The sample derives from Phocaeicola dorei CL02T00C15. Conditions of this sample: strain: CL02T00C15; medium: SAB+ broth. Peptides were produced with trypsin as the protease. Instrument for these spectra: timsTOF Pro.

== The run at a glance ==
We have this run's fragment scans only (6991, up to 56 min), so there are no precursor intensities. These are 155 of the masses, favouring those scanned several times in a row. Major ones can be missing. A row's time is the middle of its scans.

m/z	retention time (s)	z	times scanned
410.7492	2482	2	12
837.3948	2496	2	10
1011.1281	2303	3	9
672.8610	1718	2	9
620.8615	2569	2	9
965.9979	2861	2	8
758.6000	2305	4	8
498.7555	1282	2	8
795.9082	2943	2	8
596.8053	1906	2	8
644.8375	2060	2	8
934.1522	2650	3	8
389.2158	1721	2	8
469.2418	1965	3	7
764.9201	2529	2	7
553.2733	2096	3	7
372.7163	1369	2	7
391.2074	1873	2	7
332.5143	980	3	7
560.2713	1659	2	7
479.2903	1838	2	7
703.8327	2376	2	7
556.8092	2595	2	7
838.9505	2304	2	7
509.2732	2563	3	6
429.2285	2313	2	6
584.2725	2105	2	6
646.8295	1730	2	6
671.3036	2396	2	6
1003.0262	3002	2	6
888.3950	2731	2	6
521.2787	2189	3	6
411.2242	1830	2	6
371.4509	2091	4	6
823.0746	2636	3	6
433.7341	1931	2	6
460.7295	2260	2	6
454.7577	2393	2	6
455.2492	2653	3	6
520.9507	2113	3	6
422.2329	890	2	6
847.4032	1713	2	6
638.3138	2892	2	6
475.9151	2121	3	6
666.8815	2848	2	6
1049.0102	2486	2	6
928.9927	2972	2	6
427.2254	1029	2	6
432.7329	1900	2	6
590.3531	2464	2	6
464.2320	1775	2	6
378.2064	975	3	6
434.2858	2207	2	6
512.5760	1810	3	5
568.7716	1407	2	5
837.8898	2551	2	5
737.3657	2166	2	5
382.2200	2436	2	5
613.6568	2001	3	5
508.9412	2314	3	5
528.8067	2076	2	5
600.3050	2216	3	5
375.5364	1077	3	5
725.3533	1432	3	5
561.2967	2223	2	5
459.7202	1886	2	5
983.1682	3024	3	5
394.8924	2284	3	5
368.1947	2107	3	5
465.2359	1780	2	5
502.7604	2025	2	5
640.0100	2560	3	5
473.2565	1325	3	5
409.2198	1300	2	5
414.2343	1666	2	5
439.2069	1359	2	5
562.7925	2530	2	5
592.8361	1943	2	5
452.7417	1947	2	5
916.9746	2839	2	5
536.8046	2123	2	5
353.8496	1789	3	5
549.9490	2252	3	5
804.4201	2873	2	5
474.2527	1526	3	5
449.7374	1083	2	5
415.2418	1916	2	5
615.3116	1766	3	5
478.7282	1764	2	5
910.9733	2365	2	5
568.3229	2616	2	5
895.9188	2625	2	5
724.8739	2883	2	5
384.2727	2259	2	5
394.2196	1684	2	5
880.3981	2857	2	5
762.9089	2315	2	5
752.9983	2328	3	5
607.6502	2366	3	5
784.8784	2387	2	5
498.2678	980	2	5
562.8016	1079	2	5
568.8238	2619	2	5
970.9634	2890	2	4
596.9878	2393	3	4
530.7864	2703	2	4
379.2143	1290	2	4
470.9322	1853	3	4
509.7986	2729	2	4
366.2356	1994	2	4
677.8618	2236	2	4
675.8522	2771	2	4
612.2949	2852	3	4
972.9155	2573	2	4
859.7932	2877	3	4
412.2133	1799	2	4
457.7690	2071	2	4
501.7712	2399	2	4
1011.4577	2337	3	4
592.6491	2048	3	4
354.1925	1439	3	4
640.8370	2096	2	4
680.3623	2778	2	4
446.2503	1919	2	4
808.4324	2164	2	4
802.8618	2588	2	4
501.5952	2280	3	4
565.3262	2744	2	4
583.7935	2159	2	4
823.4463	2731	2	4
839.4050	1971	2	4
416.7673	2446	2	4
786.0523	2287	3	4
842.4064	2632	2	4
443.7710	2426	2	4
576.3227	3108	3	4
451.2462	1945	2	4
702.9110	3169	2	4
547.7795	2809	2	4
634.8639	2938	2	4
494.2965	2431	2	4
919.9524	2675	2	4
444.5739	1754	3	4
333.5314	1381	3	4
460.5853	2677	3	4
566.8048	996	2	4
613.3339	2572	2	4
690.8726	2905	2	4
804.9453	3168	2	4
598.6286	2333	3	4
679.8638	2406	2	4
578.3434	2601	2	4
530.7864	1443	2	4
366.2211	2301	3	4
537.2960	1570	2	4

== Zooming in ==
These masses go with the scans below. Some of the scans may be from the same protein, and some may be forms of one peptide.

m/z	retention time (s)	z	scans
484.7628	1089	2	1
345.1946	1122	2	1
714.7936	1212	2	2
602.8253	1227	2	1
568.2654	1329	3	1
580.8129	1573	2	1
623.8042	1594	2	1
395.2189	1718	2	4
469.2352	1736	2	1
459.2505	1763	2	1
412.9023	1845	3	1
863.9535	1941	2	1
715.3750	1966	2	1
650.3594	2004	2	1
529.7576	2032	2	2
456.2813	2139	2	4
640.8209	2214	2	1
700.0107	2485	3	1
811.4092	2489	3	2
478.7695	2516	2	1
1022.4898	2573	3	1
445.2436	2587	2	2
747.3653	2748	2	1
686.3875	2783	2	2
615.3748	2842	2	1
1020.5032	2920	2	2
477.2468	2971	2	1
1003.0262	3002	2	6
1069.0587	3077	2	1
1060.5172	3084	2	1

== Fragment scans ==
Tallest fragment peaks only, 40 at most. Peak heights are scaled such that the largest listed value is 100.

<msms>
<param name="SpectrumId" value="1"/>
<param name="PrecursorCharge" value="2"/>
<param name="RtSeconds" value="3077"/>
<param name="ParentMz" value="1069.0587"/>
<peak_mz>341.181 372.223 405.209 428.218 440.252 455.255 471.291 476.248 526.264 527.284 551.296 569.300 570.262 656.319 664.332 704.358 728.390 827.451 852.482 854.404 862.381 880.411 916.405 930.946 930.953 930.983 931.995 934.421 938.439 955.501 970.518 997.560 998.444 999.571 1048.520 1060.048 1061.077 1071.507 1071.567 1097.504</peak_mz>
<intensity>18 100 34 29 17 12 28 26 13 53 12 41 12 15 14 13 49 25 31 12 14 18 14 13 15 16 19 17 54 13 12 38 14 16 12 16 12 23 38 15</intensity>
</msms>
Leading candidate: IYQASTSELFGLVQEVPQK
Probability: 99%
Protein: GDP-mannose 4,6-dehydratase (gmd, A0A076IPH8)
Matched peaks: 372.22 is y3 +PQK; 471.29 is y4 +V; 728.39 is y6 +QE; 827.45 is y7 +V; 997.56 is y9 +GL; 930.98 is y17++; 405.21 is b3 +IYQ; 476.25 is b4 +A; 664.33 is b6 +ST; 880.41 is b8 +SE; 862.38 is b8-H2O; 1060.05 is p-H2O++

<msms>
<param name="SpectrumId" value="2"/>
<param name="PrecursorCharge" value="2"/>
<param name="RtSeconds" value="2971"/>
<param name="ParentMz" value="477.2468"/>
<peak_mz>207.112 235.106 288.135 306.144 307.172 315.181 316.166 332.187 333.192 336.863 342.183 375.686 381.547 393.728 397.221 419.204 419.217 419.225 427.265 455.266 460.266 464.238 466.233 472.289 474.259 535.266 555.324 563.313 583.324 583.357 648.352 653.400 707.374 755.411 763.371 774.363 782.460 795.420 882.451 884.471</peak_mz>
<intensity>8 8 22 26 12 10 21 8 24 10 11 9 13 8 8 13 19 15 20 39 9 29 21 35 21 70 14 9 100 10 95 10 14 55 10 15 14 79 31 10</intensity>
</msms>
Leading candidate: ASFLAMWK
Probability: 99%
Protein: Aminopeptidase (CE91St7_21250, A0A076J490)
Matched peaks: 333.19 is y2 +WK; 464.24 is y3 +M; 535.27 is y4 +A; 648.35 is y5 +L; 795.42 is y6 +F; 882.45 is y7 +S; 306.14 is b3 +ASF; 419.23 is b4 +L; 315.18 is y2-H2O; 316.17 is y2-NH3; 288.14 is b3-H2O; 207.11 is int(SF-CO); 235.11 is int(SF)

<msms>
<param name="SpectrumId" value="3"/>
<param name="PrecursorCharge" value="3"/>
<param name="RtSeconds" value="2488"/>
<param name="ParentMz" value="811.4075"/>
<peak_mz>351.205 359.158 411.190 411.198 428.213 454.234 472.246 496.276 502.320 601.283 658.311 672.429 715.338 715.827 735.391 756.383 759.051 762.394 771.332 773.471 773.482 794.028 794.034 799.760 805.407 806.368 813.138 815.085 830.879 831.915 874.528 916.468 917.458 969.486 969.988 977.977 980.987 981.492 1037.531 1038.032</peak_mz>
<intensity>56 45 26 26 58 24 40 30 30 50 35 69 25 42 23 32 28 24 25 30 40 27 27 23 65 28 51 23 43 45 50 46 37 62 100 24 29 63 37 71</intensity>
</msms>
Leading candidate: ASEALEGLKGDNEDETTGIEIIK
Probability: 90%
Protein: Chaperonin GroEL (groL, A0A076J079)
Matched peaks: 502.32 is y4; 672.43 is y6 +GI; 773.48 is y7 +T; 874.53 is y8 +T; 916.47 is y17++; 980.99 is y18++ +E; 1037.53 is y19++ +L; 359.16 is b4; 472.25 is b5 +L; 601.28 is b6 +E; 658.31 is b7 +G; 715.34 is b14++; 454.23 is b5-H2O; 771.33 is b15-NH3++; 805.41 is p-H2O+++; 981.49 is y18++ isotope; 1038.03 is y19++ isotope

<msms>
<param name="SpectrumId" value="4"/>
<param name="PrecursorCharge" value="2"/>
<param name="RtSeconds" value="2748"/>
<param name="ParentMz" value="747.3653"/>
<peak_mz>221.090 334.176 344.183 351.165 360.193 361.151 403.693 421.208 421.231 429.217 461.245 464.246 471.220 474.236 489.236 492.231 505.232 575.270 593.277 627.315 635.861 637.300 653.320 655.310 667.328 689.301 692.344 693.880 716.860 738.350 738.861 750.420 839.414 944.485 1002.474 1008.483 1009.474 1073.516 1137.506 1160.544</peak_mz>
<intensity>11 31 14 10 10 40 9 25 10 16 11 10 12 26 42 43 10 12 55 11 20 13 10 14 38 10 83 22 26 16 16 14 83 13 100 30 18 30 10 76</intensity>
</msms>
Leading candidate: GYLSAYFVTDTEK
Probability: 99%
Protein: Chaperonin GroEL (groL, A0A076J079)
Matched peaks: 492.23 is y4; 593.28 is y5 +T; 692.34 is y6 +V; 839.41 is y7 +F; 1073.52 is y9 +AY; 1160.54 is y10 +S; 221.09 is b2 +GY; 334.18 is b3 +L; 421.21 is b4 +S; 655.31 is b6 +AY; 575.27 is y5-H2O; 474.24 is b5-H2O; 637.30 is b6-H2O; 627.32 is a6; 738.35 is p-H2O++

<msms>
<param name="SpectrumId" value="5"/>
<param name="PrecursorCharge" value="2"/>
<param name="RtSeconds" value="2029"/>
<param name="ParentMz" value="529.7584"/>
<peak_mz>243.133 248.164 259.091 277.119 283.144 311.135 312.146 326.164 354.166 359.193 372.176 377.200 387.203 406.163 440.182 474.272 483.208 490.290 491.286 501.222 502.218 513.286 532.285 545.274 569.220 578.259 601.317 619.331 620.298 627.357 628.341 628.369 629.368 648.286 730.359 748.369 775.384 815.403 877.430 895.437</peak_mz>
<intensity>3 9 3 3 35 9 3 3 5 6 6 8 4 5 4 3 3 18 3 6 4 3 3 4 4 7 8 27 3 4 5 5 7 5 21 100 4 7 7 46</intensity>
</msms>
Leading candidate: YFEELETK
Probability: 99%
Protein: Peptidyl-prolyl cis-trans isomerase (CE91St7_17050, A0A076II47)
Matched peaks: 248.16 is y2 +TK; 377.20 is y3 +E; 490.29 is y4 +L; 619.33 is y5 +E; 748.37 is y6 +E; 895.44 is y7 +F; 311.14 is b2 +YF; 440.18 is b3 +E; 569.22 is b4 +E; 359.19 is y3-H2O; 601.32 is y5-H2O; 730.36 is y6-H2O; 877.43 is y7-H2O; 283.14 is a2; 243.13 is int(EL); 259.09 is int(EE); 277.12 is int(FE); 354.17 is int(EEL-H2O); 372.18 is int(EEL)

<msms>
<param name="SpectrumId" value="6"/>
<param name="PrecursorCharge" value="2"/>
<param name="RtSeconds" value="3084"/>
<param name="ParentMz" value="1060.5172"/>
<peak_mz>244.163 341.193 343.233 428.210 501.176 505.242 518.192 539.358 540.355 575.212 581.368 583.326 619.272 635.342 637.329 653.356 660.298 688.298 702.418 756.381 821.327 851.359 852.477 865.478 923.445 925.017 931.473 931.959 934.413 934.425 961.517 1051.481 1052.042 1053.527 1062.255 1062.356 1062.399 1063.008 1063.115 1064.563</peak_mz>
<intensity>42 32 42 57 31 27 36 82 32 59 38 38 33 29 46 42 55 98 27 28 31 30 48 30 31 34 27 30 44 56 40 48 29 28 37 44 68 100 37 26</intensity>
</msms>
Leading candidate: MQEEGIYVTGFYYPVVPK
Probability: 99%
Protein: 2-amino-3-ketobutyrate coenzyme A ligase (kbl, A0A4R4GBE8)
Matched peaks: 244.16 is y2 +PK; 343.23 is y3 +V; 539.36 is y5 +PV; 702.42 is y6 +Y; 865.48 is y7 +Y; 635.34 is y11++; 518.19 is b4; 575.21 is b5 +G; 688.30 is b6 +I; 851.36 is b7 +Y; 1051.48 is b9 +VT; 660.30 is a6

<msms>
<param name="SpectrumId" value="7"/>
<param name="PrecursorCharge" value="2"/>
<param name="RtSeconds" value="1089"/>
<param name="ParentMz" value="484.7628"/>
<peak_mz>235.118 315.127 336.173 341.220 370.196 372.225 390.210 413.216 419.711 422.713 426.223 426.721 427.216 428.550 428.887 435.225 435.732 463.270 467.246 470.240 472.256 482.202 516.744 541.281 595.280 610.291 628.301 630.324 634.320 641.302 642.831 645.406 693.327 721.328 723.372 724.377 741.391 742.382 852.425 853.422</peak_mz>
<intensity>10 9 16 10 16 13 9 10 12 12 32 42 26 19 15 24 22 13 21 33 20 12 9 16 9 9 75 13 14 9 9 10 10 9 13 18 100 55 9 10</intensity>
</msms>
Leading candidate: VQLSAGHEK
Probability: 99%
Protein: 2-amino-3-ketobutyrate coenzyme A ligase (kbl, A0A4R4GBE8)
Matched peaks: 413.22 is y3 +HEK; 470.24 is y4 +G; 541.28 is y5 +A; 628.30 is y6 +S; 741.39 is y7 +L; 435.23 is y8++ +Q; 341.22 is b3 +VQL; 610.29 is y6-H2O; 723.37 is y7-H2O; 724.38 is y7-NH3; 852.43 is y8-NH3; 426.22 is y8-H2O++; 426.72 is y8-NH3++; 853.42 is y8-NH3 isotope

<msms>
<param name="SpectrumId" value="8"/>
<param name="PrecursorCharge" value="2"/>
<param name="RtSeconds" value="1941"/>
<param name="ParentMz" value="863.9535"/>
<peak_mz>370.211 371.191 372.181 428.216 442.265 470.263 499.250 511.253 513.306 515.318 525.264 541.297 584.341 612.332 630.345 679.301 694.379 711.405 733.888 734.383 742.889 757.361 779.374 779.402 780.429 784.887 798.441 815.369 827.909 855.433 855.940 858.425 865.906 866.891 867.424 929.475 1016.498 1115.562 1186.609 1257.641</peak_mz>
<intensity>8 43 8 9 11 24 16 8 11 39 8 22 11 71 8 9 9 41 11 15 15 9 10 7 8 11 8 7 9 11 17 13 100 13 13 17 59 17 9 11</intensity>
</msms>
Leading candidate: IEQVAAVSANNDPTIGK
Probability: 99%
Protein: Chaperonin GroEL (groL, A0A076J079)
Matched peaks: 515.32 is y5; 630.35 is y6 +D; 858.43 is y8 +NN; 929.48 is y9 +A; 1016.50 is y10 +S; 1115.56 is y11 +V; 1186.61 is y12 +A; 1257.64 is y13 +A; 742.89 is y15++ +QV; 371.19 is b3 +IEQ; 470.26 is b4 +V; 541.30 is b5 +A; 612.33 is b6 +A; 711.41 is b7 +V; 798.44 is b8 +S; 733.89 is y15-H2O++; 734.38 is y15-NH3++; 694.38 is b7-NH3; 780.43 is b8-H2O; 442.27 is a4; 513.31 is a5; 584.34 is a6; 855.43 is p-NH3++; 370.21 is int(QVAA); 428.22 is int(EQVA); 855.94 is p-NH3++ isotope

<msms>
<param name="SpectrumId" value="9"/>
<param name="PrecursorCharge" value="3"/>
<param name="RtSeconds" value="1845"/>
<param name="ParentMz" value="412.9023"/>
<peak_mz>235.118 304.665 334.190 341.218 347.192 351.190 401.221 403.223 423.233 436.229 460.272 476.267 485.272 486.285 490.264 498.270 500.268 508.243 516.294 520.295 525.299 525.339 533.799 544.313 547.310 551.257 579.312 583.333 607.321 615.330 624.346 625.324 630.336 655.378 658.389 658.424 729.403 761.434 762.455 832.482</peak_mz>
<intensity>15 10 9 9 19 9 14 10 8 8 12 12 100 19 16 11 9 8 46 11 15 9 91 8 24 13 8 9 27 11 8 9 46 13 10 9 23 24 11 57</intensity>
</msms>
Leading candidate: AVPHATLSIEAK
Probability: 99%
Protein: Molecular chaperone DnaK (CE91St7_34900, A0A076IQC3)
Matched peaks: 347.19 is y3 +EAK; 460.27 is y4 +I; 547.31 is y5 +S; 761.43 is y7 +TL; 832.48 is y8 +A; 485.27 is y9++ +H; 533.80 is y10++ +P; 583.33 is y11++ +V; 476.27 is b5; 235.12 is int(PH); 334.19 is int(VPH); 423.23 is int(HATL); 607.32 is int(PHATLS)

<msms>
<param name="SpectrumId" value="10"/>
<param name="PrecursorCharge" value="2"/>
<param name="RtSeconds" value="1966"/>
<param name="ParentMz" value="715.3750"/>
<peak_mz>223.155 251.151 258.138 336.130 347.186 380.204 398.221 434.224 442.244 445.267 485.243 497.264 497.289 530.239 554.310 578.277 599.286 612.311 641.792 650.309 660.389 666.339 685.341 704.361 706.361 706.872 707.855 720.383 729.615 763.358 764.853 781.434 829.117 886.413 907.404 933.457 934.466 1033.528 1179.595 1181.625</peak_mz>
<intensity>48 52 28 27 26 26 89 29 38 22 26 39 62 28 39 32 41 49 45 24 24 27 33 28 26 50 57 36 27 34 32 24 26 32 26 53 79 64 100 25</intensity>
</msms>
Leading candidate: HIFVGLNTNSAEK
Probability: 99%
Protein: Dabb family protein (CE91St7_26550, A0A076J6J2)
Matched peaks: 347.19 is y3 +AEK; 434.22 is y4 +S; 763.36 is y7 +NTN; 933.46 is y9 +GL; 1179.60 is y11 +FV; 251.15 is b2 +HI; 398.22 is b3 +F; 497.29 is b4 +V; 554.31 is b5 +G; 781.43 is b7 +LN; 380.20 is b3-H2O; 223.16 is a2; 706.36 is p-H2O++; 706.87 is p-NH3++

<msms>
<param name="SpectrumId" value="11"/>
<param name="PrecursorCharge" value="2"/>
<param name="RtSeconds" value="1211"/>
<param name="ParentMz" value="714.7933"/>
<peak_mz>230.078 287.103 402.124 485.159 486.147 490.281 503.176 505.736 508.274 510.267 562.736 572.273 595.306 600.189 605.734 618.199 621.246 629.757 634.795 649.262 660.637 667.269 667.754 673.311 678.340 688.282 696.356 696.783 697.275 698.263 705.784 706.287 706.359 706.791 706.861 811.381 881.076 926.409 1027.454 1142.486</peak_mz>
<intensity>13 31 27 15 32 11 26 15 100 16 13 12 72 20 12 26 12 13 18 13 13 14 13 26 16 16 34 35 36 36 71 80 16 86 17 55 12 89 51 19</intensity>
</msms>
Leading candidate: DGNDTDDTSPTYK
Probability: 99%
Protein: Molecular chaperone DnaK (CE91St7_34900, A0A076IQC3)
Matched peaks: 508.27 is y4; 595.31 is y5 +S; 696.36 is y6 +T; 811.38 is y7 +D; 926.41 is y8 +D; 1027.45 is y9 +T; 1142.49 is y10 +D; 402.12 is b4; 503.18 is b5 +T; 618.20 is b6 +D; 678.34 is y6-H2O; 562.74 is y10-H2O++; 485.16 is b5-H2O; 486.15 is b5-NH3; 600.19 is b6-H2O; 705.78 is p-H2O++; 230.08 is int(ND); 706.29 is p-H2O++ isotope; 706.79 is p-H2O++ 2nd isotope

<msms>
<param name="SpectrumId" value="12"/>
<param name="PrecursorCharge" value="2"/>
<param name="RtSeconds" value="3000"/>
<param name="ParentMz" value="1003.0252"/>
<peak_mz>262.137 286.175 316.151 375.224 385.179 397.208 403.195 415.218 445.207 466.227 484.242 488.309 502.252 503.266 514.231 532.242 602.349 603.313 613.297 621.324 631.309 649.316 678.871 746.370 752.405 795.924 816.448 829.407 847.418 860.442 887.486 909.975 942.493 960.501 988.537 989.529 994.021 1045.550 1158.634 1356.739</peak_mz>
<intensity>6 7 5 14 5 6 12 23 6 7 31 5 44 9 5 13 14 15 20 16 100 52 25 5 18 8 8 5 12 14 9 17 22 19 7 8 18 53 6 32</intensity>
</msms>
Leading candidate: VDLAEQIYLWRQDLDK
Probability: 60%
Protein: Lactate utilization protein (FSA04_01660, A0A5C6LI48), if the peptide is right
Matched peaks: 262.14 is y2 +DK; 375.22 is y3 +L; 960.50 is y7; 1045.55 is b9; 942.49 is y7-H2O; 994.02 is p-H2O++

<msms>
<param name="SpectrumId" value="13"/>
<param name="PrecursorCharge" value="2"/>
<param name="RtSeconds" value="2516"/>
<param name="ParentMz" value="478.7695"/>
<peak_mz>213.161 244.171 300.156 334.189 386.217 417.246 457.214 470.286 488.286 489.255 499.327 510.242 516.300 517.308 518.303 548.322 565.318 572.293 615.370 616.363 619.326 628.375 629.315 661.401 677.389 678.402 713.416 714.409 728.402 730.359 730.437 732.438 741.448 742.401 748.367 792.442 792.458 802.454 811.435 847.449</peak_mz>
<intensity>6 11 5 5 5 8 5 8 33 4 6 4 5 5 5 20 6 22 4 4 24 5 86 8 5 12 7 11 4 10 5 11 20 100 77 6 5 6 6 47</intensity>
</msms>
Leading candidate: TLLGWNPR
Probability: 99%
Protein: GDP-mannose 4,6-dehydratase (gmd, A0A076IPH8)
Matched peaks: 386.22 is y3 +NPR; 572.29 is y4 +W; 629.32 is y5 +G; 742.40 is y6 +L

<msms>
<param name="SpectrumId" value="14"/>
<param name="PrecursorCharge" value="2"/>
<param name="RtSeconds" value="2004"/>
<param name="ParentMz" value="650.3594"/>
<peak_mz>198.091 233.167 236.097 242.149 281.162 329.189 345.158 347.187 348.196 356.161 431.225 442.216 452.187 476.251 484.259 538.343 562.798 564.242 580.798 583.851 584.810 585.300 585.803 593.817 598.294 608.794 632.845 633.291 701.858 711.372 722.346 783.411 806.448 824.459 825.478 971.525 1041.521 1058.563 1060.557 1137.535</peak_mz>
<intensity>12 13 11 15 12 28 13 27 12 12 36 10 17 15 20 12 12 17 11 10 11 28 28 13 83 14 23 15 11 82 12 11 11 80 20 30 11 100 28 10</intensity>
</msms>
Leading candidate: LQSFIINHAEK
Probability: 99%
Protein: beta-N-acetylhexosaminidase (F2Z07_12360, A0A6L3ISI3)
Matched peaks: 347.19 is y3 +AEK; 484.26 is y4 +H; 598.29 is y5 +N; 711.37 is y6 +I; 824.46 is y7 +I; 971.53 is y8 +F; 1058.56 is y9 +S; 593.82 is y10++ +Q; 242.15 is b2 +LQ; 476.25 is b4 +SF; 806.45 is y7-H2O; 1041.52 is y9-NH3; 584.81 is y10-H2O++; 585.30 is y10-NH3++; 452.19 is int(NHAE); 585.80 is y10-NH3++ isotope

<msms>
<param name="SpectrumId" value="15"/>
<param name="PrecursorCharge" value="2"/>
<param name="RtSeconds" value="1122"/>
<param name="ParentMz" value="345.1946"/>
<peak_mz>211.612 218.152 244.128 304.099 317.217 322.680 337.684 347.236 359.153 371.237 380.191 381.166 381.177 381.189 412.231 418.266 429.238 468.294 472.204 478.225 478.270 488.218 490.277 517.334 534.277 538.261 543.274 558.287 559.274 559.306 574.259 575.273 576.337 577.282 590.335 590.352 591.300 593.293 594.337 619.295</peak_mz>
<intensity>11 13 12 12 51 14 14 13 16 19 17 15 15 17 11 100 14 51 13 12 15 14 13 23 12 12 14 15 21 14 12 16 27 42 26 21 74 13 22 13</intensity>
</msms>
Leading candidate: DGVTVAK
Probability: 80%
Protein: Chaperonin GroEL (groL, A0A076J079), if the peptide is right
Matched peaks: 218.15 is y2 +AK; 317.22 is y3 +V; 418.27 is y4 +T; 517.33 is y5 +V; 543.27 is b6; 244.13 is a3

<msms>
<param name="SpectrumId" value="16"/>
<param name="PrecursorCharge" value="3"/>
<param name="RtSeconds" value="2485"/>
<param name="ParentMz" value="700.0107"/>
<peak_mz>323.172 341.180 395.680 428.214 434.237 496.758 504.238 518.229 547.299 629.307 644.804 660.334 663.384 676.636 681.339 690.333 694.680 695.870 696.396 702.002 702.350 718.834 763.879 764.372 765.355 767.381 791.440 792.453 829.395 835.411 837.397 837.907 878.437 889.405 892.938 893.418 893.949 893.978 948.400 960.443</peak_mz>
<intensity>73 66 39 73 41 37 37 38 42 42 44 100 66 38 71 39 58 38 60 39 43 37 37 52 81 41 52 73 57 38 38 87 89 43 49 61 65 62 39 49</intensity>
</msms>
Leading candidate: no peptide assigned
A peptide near this m/z would explain some peaks: AIEPALTNPETANDPETWK, 3+, precursor 699.68. Ions: 434.24 is y3; 660.33 is y5; 696.40 is b7; 889.41 is y7; 960.44 is y8

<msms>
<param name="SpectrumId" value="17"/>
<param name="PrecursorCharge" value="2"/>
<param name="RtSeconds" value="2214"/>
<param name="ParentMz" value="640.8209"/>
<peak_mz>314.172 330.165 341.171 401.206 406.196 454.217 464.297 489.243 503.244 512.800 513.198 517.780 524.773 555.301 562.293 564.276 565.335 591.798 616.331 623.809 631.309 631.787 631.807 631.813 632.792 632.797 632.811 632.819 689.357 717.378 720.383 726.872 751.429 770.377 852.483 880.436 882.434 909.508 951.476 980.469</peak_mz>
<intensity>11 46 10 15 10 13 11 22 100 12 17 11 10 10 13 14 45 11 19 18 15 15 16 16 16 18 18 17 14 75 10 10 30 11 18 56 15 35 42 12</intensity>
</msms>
Leading candidate: TDLAYTLPDGSK
Probability: 99%
Protein: Mannonate dehydratase (uxuA, A0A5C6K5F3)
Matched peaks: 406.20 is y4; 503.24 is y5 +P; 616.33 is y6 +L; 717.38 is y7 +T; 880.44 is y8 +Y; 951.48 is y9 +A; 330.17 is b3 +TDL; 401.21 is b4 +A; 564.28 is b5 +Y; 631.81 is p-H2O++

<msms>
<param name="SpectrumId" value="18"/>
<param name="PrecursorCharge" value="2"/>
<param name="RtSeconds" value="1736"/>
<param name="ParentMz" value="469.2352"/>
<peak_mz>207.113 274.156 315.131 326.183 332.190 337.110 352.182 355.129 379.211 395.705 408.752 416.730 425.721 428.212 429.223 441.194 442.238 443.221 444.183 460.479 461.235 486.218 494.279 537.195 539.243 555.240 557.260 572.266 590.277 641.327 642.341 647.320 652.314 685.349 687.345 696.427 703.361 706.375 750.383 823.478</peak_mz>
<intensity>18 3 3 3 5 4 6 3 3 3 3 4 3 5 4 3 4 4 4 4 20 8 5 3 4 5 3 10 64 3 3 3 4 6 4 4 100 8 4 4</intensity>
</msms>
Leading candidate: SFLEENAK
Probability: 99%
Protein: Peptidyl-prolyl cis-trans isomerase (CE91St7_17050, A0A076II47)
Matched peaks: 332.19 is y3 +NAK; 461.24 is y4 +E; 590.28 is y5 +E; 703.36 is y6 +L; 352.18 is y6++; 425.72 is y7++ +F; 443.22 is y4-H2O; 572.27 is y5-H2O; 685.35 is y6-H2O; 207.11 is a2; 315.13 is int(ENA); 486.22 is int(LEEN)

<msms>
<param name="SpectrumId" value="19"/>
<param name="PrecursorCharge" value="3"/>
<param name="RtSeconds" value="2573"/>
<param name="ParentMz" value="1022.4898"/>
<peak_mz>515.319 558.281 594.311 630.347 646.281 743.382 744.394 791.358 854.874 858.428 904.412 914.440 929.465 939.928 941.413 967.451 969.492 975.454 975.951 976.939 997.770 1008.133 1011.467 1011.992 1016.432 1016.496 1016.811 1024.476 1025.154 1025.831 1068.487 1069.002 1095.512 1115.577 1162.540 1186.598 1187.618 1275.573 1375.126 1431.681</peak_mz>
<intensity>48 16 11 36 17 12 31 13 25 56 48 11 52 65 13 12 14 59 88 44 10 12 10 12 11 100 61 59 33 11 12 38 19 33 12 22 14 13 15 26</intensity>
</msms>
Leading candidate: SQAEMVGDNYDKIEQVAAVSANNDPTIGK with an M+1 precursor
Probability: 90%
Protein: Chaperonin GroEL (groL, A0A076J079)
Matched peaks: 515.32 is y5; 630.35 is y6 +D; 744.39 is y7 +N; 858.43 is y8 +N; 929.47 is y9 +A; 1016.50 is y10 +S; 1115.58 is y11 +V; 558.28 is y11++; 1186.60 is y12 +A; 646.28 is b6; 854.87 is b15++; 904.41 is b16++ +V; 939.93 is b17++ +A; 975.45 is b18++ +A; 1068.49 is b20++ +VS; 1275.57 is b24++; 1095.51 is b21-NH3++; 975.95 is b18++ isotope

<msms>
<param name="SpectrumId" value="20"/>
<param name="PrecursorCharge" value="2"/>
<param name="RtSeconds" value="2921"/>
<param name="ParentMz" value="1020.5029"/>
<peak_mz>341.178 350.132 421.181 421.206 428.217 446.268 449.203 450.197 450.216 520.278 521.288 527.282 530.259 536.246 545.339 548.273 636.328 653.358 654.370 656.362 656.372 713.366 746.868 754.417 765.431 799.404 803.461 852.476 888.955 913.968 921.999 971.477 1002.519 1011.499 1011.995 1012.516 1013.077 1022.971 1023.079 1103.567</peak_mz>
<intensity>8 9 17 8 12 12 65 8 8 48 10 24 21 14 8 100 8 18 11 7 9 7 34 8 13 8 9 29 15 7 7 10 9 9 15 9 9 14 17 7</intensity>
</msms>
Leading candidate: VSFDVPEYTAEADAVGTLR
Probability: 90%
Protein: GDP-mannose 4,6-dehydratase (gmd, A0A076IPH8)
Matched peaks: 446.27 is y4; 545.34 is y5 +V; 1002.52 is y10; 1103.57 is y11 +T; 746.87 is y14++ +PEY; 449.20 is b4; 548.27 is b5 +V; 530.26 is b5-H2O; 421.21 is a4; 520.28 is a5; 1011.50 is p-H2O++; 1012.00 is p-NH3++; 350.13 is int(SFD)

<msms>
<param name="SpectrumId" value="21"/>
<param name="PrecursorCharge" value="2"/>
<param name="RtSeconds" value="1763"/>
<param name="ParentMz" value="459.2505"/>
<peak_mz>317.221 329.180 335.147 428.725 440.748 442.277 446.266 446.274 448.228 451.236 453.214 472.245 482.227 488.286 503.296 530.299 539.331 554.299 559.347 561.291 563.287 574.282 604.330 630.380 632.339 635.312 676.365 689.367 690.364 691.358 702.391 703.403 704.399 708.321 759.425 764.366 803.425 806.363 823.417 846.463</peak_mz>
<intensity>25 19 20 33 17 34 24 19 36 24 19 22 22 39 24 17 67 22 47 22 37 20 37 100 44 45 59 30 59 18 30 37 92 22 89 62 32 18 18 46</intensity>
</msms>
Leading candidate: ASEALEGLK
Probability: 99%
Protein: Chaperonin GroEL (groL, A0A076J079)
Matched peaks: 317.22 is y3 +GLK; 446.27 is y4 +E; 559.35 is y5 +L; 630.38 is y6 +A; 759.43 is y7 +E; 846.46 is y8 +S; 472.25 is b5

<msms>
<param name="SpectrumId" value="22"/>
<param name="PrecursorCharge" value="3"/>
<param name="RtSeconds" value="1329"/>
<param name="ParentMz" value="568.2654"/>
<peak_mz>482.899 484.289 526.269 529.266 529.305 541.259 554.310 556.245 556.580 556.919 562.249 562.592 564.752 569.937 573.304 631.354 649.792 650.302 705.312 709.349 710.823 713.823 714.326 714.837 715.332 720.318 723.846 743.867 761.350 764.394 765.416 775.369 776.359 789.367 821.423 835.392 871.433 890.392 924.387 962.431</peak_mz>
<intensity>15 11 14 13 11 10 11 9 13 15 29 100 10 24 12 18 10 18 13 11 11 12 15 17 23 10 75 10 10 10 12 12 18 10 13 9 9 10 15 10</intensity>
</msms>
Leading candidate: unidentified

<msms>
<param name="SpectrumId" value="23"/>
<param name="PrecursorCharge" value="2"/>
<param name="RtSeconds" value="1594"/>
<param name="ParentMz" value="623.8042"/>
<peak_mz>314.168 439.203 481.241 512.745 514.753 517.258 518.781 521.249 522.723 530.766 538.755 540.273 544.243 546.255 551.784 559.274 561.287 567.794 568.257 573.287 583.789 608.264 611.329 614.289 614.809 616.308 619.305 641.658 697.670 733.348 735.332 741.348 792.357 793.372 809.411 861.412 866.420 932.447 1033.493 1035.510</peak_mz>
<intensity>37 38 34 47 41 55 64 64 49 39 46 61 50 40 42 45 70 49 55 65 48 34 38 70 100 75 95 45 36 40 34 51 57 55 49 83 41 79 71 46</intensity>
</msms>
Leading candidate: NVTAGANPM[Oxidation]DLK
Probability: 90%
Protein: Chaperonin GroEL (groL, A0A076J079)
Matched peaks: 619.31 is y5; 733.35 is y6 +N; 861.41 is y8 +GA; 932.45 is y9 +A; 1033.49 is y10 +T; 517.26 is y10++; 614.81 is p-H2O++

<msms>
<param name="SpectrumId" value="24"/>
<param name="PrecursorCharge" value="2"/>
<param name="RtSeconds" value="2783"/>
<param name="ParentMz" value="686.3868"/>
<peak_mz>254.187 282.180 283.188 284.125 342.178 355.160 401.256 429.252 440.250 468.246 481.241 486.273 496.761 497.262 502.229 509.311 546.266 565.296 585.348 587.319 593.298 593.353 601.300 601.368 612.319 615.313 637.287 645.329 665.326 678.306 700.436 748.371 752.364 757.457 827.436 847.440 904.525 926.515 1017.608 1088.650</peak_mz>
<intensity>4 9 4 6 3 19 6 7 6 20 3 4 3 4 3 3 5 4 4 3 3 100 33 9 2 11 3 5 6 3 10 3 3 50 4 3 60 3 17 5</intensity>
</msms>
Leading candidate: GEPAIFGVNQVIK
Probability: 99%
Protein: Peptidyl-prolyl cis-trans isomerase (CE91St7_17050, A0A076II47)
Matched peaks: 601.37 is y5; 700.44 is y6 +V; 757.46 is y7 +G; 904.53 is y8 +F; 1017.61 is y9 +I; 509.31 is y9++; 1088.65 is y10 +A; 593.35 is y11++ +P; 284.13 is b3 +GEP; 355.16 is b4 +A; 468.25 is b5 +I; 615.31 is b6 +F; 440.25 is a5; 587.32 is a6; 282.18 is int(PAI); 342.18 is int(VNQ); 429.25 is int(PAIF); 486.27 is int(PAIFG)

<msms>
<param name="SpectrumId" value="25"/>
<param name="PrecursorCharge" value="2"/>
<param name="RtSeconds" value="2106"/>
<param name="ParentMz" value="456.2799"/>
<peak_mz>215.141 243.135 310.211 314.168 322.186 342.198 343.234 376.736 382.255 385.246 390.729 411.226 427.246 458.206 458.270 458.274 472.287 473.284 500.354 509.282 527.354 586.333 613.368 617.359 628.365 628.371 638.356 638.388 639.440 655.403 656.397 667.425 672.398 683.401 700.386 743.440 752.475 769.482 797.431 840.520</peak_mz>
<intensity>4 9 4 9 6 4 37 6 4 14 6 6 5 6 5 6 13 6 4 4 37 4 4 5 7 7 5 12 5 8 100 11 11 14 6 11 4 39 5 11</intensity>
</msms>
Leading candidate: AAIEALPVK
Probability: 99%
Protein: Dabb family protein (CE91St7_26550, A0A076J6J2)
Matched peaks: 343.23 is y3 +PVK; 527.35 is y5 +AL; 656.40 is y6 +E; 769.48 is y7 +I; 385.25 is y7++; 840.52 is y8 +A; 638.39 is y6-H2O; 215.14 is int(IE-CO); 243.14 is int(IE); 310.21 is int(LPV); 314.17 is int(AIE); 411.23 is int(EALP)

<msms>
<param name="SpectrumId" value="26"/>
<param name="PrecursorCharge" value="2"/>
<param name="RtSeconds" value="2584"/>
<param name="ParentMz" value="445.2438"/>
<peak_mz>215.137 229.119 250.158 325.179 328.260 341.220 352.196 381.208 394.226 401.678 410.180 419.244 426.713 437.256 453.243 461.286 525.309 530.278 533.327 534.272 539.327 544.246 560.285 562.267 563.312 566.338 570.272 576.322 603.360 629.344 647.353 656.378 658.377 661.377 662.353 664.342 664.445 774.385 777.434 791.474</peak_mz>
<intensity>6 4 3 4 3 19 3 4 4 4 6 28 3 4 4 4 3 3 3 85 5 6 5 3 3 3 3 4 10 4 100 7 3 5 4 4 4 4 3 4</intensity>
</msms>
Leading candidate: EIIDMLR
Probability: 90%
Protein: 2-amino-3-ketobutyrate coenzyme A ligase (kbl, A0A4R4GBE8)
Matched peaks: 419.24 is y3 +MLR; 534.27 is y4 +D; 647.35 is y5 +I; 629.34 is y5-H2O; 215.14 is a2; 229.12 is int(ID)

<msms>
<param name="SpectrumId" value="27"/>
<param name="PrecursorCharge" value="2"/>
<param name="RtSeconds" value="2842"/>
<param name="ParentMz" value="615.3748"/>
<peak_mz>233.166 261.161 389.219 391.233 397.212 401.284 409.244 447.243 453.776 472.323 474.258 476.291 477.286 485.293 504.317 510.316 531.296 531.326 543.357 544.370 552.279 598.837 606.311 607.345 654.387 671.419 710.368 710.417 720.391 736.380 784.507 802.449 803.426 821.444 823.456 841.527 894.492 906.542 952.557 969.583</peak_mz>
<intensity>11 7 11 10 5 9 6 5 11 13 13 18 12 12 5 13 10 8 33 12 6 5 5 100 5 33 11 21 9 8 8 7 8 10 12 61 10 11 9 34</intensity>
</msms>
Leading candidate: FIQGLQAALIR
Probability: 99%
Protein: Molecular chaperone DnaK (CE91St7_34900, A0A076IQC3)
Matched peaks: 401.28 is y3 +LIR; 472.32 is y4 +A; 543.36 is y5 +A; 671.42 is y6 +Q; 784.51 is y7 +L; 841.53 is y8 +G; 969.58 is y9 +Q; 485.29 is y9++; 261.16 is b2 +FI; 389.22 is b3 +Q; 654.39 is y6-NH3; 952.56 is y9-NH3; 233.17 is a2

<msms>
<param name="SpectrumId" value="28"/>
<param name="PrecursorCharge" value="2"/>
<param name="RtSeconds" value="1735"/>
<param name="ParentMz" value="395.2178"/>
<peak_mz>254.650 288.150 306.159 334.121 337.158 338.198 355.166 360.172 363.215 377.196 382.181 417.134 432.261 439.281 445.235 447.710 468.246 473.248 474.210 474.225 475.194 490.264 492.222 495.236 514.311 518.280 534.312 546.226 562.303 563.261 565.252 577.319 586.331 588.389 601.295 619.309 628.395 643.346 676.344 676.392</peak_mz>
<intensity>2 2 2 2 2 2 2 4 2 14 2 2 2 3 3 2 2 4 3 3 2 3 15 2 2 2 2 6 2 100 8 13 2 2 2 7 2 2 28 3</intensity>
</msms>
Leading candidate: LIADAMR
Probability: 99%
Protein: Chaperonin GroEL (groL, A0A076J079)
Matched peaks: 306.16 is y2 +MR; 377.20 is y3 +A; 492.22 is y4 +D; 563.26 is y5 +A; 676.34 is y6 +I; 288.15 is y2-H2O; 360.17 is y3-NH3; 474.21 is y4-H2O; 475.19 is y4-NH3

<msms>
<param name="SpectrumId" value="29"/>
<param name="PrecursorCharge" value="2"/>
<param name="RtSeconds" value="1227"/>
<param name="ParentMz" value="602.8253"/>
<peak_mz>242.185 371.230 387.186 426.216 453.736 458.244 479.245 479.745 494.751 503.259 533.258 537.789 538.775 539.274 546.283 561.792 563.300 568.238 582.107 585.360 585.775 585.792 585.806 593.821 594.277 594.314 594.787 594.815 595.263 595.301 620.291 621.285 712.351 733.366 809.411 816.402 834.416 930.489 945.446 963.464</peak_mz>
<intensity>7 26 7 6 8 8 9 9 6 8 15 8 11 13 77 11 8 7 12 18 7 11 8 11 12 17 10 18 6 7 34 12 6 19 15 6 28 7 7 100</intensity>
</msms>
Leading candidate: LKETLSQEEK
Probability: 99%
Protein: Dabb family protein (CE91St7_26550, A0A076J6J2)
Matched peaks: 533.26 is y4; 620.29 is y5 +S; 733.37 is y6 +L; 834.42 is y7 +T; 963.46 is y8 +E; 546.28 is y9++ +K; 242.19 is b2 +LK; 371.23 is b3 +E; 585.36 is b5 +TL; 387.19 is y3-H2O; 816.40 is y7-H2O; 945.45 is y8-H2O; 593.82 is p-H2O++; 594.31 is p-NH3++; 594.82 is p-NH3++ isotope

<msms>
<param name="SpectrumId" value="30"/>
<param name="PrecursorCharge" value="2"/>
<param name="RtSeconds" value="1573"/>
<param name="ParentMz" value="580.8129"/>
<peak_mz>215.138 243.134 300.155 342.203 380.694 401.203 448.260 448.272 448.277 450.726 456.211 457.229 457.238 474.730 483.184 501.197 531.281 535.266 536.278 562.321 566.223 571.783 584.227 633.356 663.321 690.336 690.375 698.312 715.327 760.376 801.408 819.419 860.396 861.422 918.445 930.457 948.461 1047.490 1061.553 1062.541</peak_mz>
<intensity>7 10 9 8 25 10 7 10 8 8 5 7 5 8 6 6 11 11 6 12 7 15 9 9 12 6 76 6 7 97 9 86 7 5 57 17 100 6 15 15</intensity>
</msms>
Leading candidate: VLEEGANTLSK
Probability: 99%
Protein: Molecular chaperone DnaK (CE91St7_34900, A0A076IQC3)
Matched peaks: 448.28 is y4; 562.32 is y5 +N; 633.36 is y6 +A; 690.38 is y7 +G; 819.42 is y8 +E; 948.46 is y9 +E; 474.73 is y9++; 1061.55 is y10 +L; 531.28 is y10++; 342.20 is b3 +VLE; 801.41 is y8-H2O; 401.20 is y8-H2O++; 930.46 is y9-H2O; 215.14 is int(TL); 243.13 is int(LE)

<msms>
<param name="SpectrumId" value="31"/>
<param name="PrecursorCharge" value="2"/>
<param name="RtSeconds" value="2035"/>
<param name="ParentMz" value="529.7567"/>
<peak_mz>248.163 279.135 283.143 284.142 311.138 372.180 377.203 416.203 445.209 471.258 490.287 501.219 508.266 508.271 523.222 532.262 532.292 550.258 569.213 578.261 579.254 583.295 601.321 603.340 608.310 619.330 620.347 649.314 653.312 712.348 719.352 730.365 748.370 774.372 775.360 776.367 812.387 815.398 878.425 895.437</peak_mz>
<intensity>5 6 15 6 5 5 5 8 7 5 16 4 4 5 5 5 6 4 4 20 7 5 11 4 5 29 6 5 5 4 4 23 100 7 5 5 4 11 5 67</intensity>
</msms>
The same precursor as scan 5 and at about the same time. The peaks in common include that scan's b2, y2, y3, y4, y5, y6 and y7.
Leading candidate: YFEELETK
Probability: 99%
Protein: Peptidyl-prolyl cis-trans isomerase (CE91St7_17050, A0A076II47)
Matched peaks: 248.16 is y2 +TK; 377.20 is y3 +E; 490.29 is y4 +L; 619.33 is y5 +E; 748.37 is y6 +E; 895.44 is y7 +F; 311.14 is b2 +YF; 601.32 is y5-H2O; 730.37 is y6-H2O; 878.43 is y7-NH3; 283.14 is a2; 501.22 is int(EELE)

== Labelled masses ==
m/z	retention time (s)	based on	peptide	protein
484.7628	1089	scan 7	VQLSAGHEK	kbl
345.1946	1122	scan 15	DGVTVAK (uncertain)	groL, if the peptide is right
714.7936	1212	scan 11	DGNDTDDTSPTYK	Molecular chaperone DnaK (A0A076IQC3)
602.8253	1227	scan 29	LKETLSQEEK	Dabb family protein (A0A076J6J2)
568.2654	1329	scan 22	no label	-
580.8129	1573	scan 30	VLEEGANTLSK	Molecular chaperone DnaK (A0A076IQC3)
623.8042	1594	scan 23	NVTAGANPM[Oxidation]DLK	groL
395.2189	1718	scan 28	LIADAMR	groL
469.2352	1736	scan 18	SFLEENAK	Peptidyl-prolyl cis-trans isomerase (A0A076II47)
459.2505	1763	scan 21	ASEALEGLK	groL
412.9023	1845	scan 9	AVPHATLSIEAK	Molecular chaperone DnaK (A0A076IQC3)
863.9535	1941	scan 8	IEQVAAVSANNDPTIGK	groL
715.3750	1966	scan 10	HIFVGLNTNSAEK	Dabb family protein (A0A076J6J2)
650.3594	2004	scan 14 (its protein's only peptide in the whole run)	LQSFIINHAEK	beta-N-acetylhexosaminidase (A0A6L3ISI3) (rests on one peptide)
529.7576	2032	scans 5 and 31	YFEELETK	Peptidyl-prolyl cis-trans isomerase (A0A076II47)
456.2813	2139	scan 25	AAIEALPVK	Dabb family protein (A0A076J6J2)
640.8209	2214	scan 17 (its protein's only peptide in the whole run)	TDLAYTLPDGSK	uxuA (rests on one peptide)
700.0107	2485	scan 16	no label	-
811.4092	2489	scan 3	ASEALEGLKGDNEDETTGIEIIK	groL
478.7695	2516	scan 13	TLLGWNPR	gmd
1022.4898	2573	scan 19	SQAEMVGDNYDKIEQVAAVSANNDPTIGK with an M+1 precursor	groL
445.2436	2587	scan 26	EIIDMLR	kbl
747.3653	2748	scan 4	GYLSAYFVTDTEK	groL
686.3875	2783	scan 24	GEPAIFGVNQVIK	Peptidyl-prolyl cis-trans isomerase (A0A076II47)
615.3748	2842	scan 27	FIQGLQAALIR	Molecular chaperone DnaK (A0A076IQC3)
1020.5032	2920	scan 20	VSFDVPEYTAEADAVGTLR	gmd
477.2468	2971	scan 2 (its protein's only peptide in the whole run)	ASFLAMWK	Aminopeptidase (A0A076J490) (rests on one peptide)
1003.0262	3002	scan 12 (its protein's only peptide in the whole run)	VDLAEQIYLWRQDLDK (uncertain)	Lactate utilization protein (A0A5C6LI48), if the peptide is right (rests on one peptide)
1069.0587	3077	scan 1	IYQASTSELFGLVQEVPQK	gmd
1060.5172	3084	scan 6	MQEEGIYVTGFYYPVVPK	kbl

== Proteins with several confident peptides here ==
- Scans 1, 13 and 20: 3 peptides of GDP-mannose 4,6-dehydratase (gmd, A0A076IPH8). These scans cover residues 98-116, 132-150 and 323-330 of its 360 residues.
- Scans 3, 4, 8, 19, 21, 23 and 28: 7 peptides of Chaperonin GroEL (groL, A0A076J079). These scans cover residues 105-116, 132-167, 198-210 and 422-444 of its 545 residues. Scan 15 may belong here too.
- Scans 5, 18, 24 and 31: 3 peptides of Peptidyl-prolyl cis-trans isomerase (CE91St7_17050, A0A076II47). These scans cover residues 56-63, 74-81 and 132-144 of its 194 residues.
- Scans 6, 7 and 26: 3 peptides of 2-amino-3-ketobutyrate coenzyme A ligase (kbl, A0A4R4GBE8). These scans cover residues 257-263, 343-360 and 367-375 of its 396 residues.
- Scans 9, 11, 27 and 30: 4 peptides of Molecular chaperone DnaK (CE91St7_34900, A0A076IQC3). These scans cover residues 41-64, 77-87 and 110-121 of its 126 residues.
- Scans 10, 25 and 29: 3 peptides of Dabb family protein (CE91St7_26550, A0A076J6J2). These scans cover residues 10-19, 28-36 and 42-54 of its 99 residues.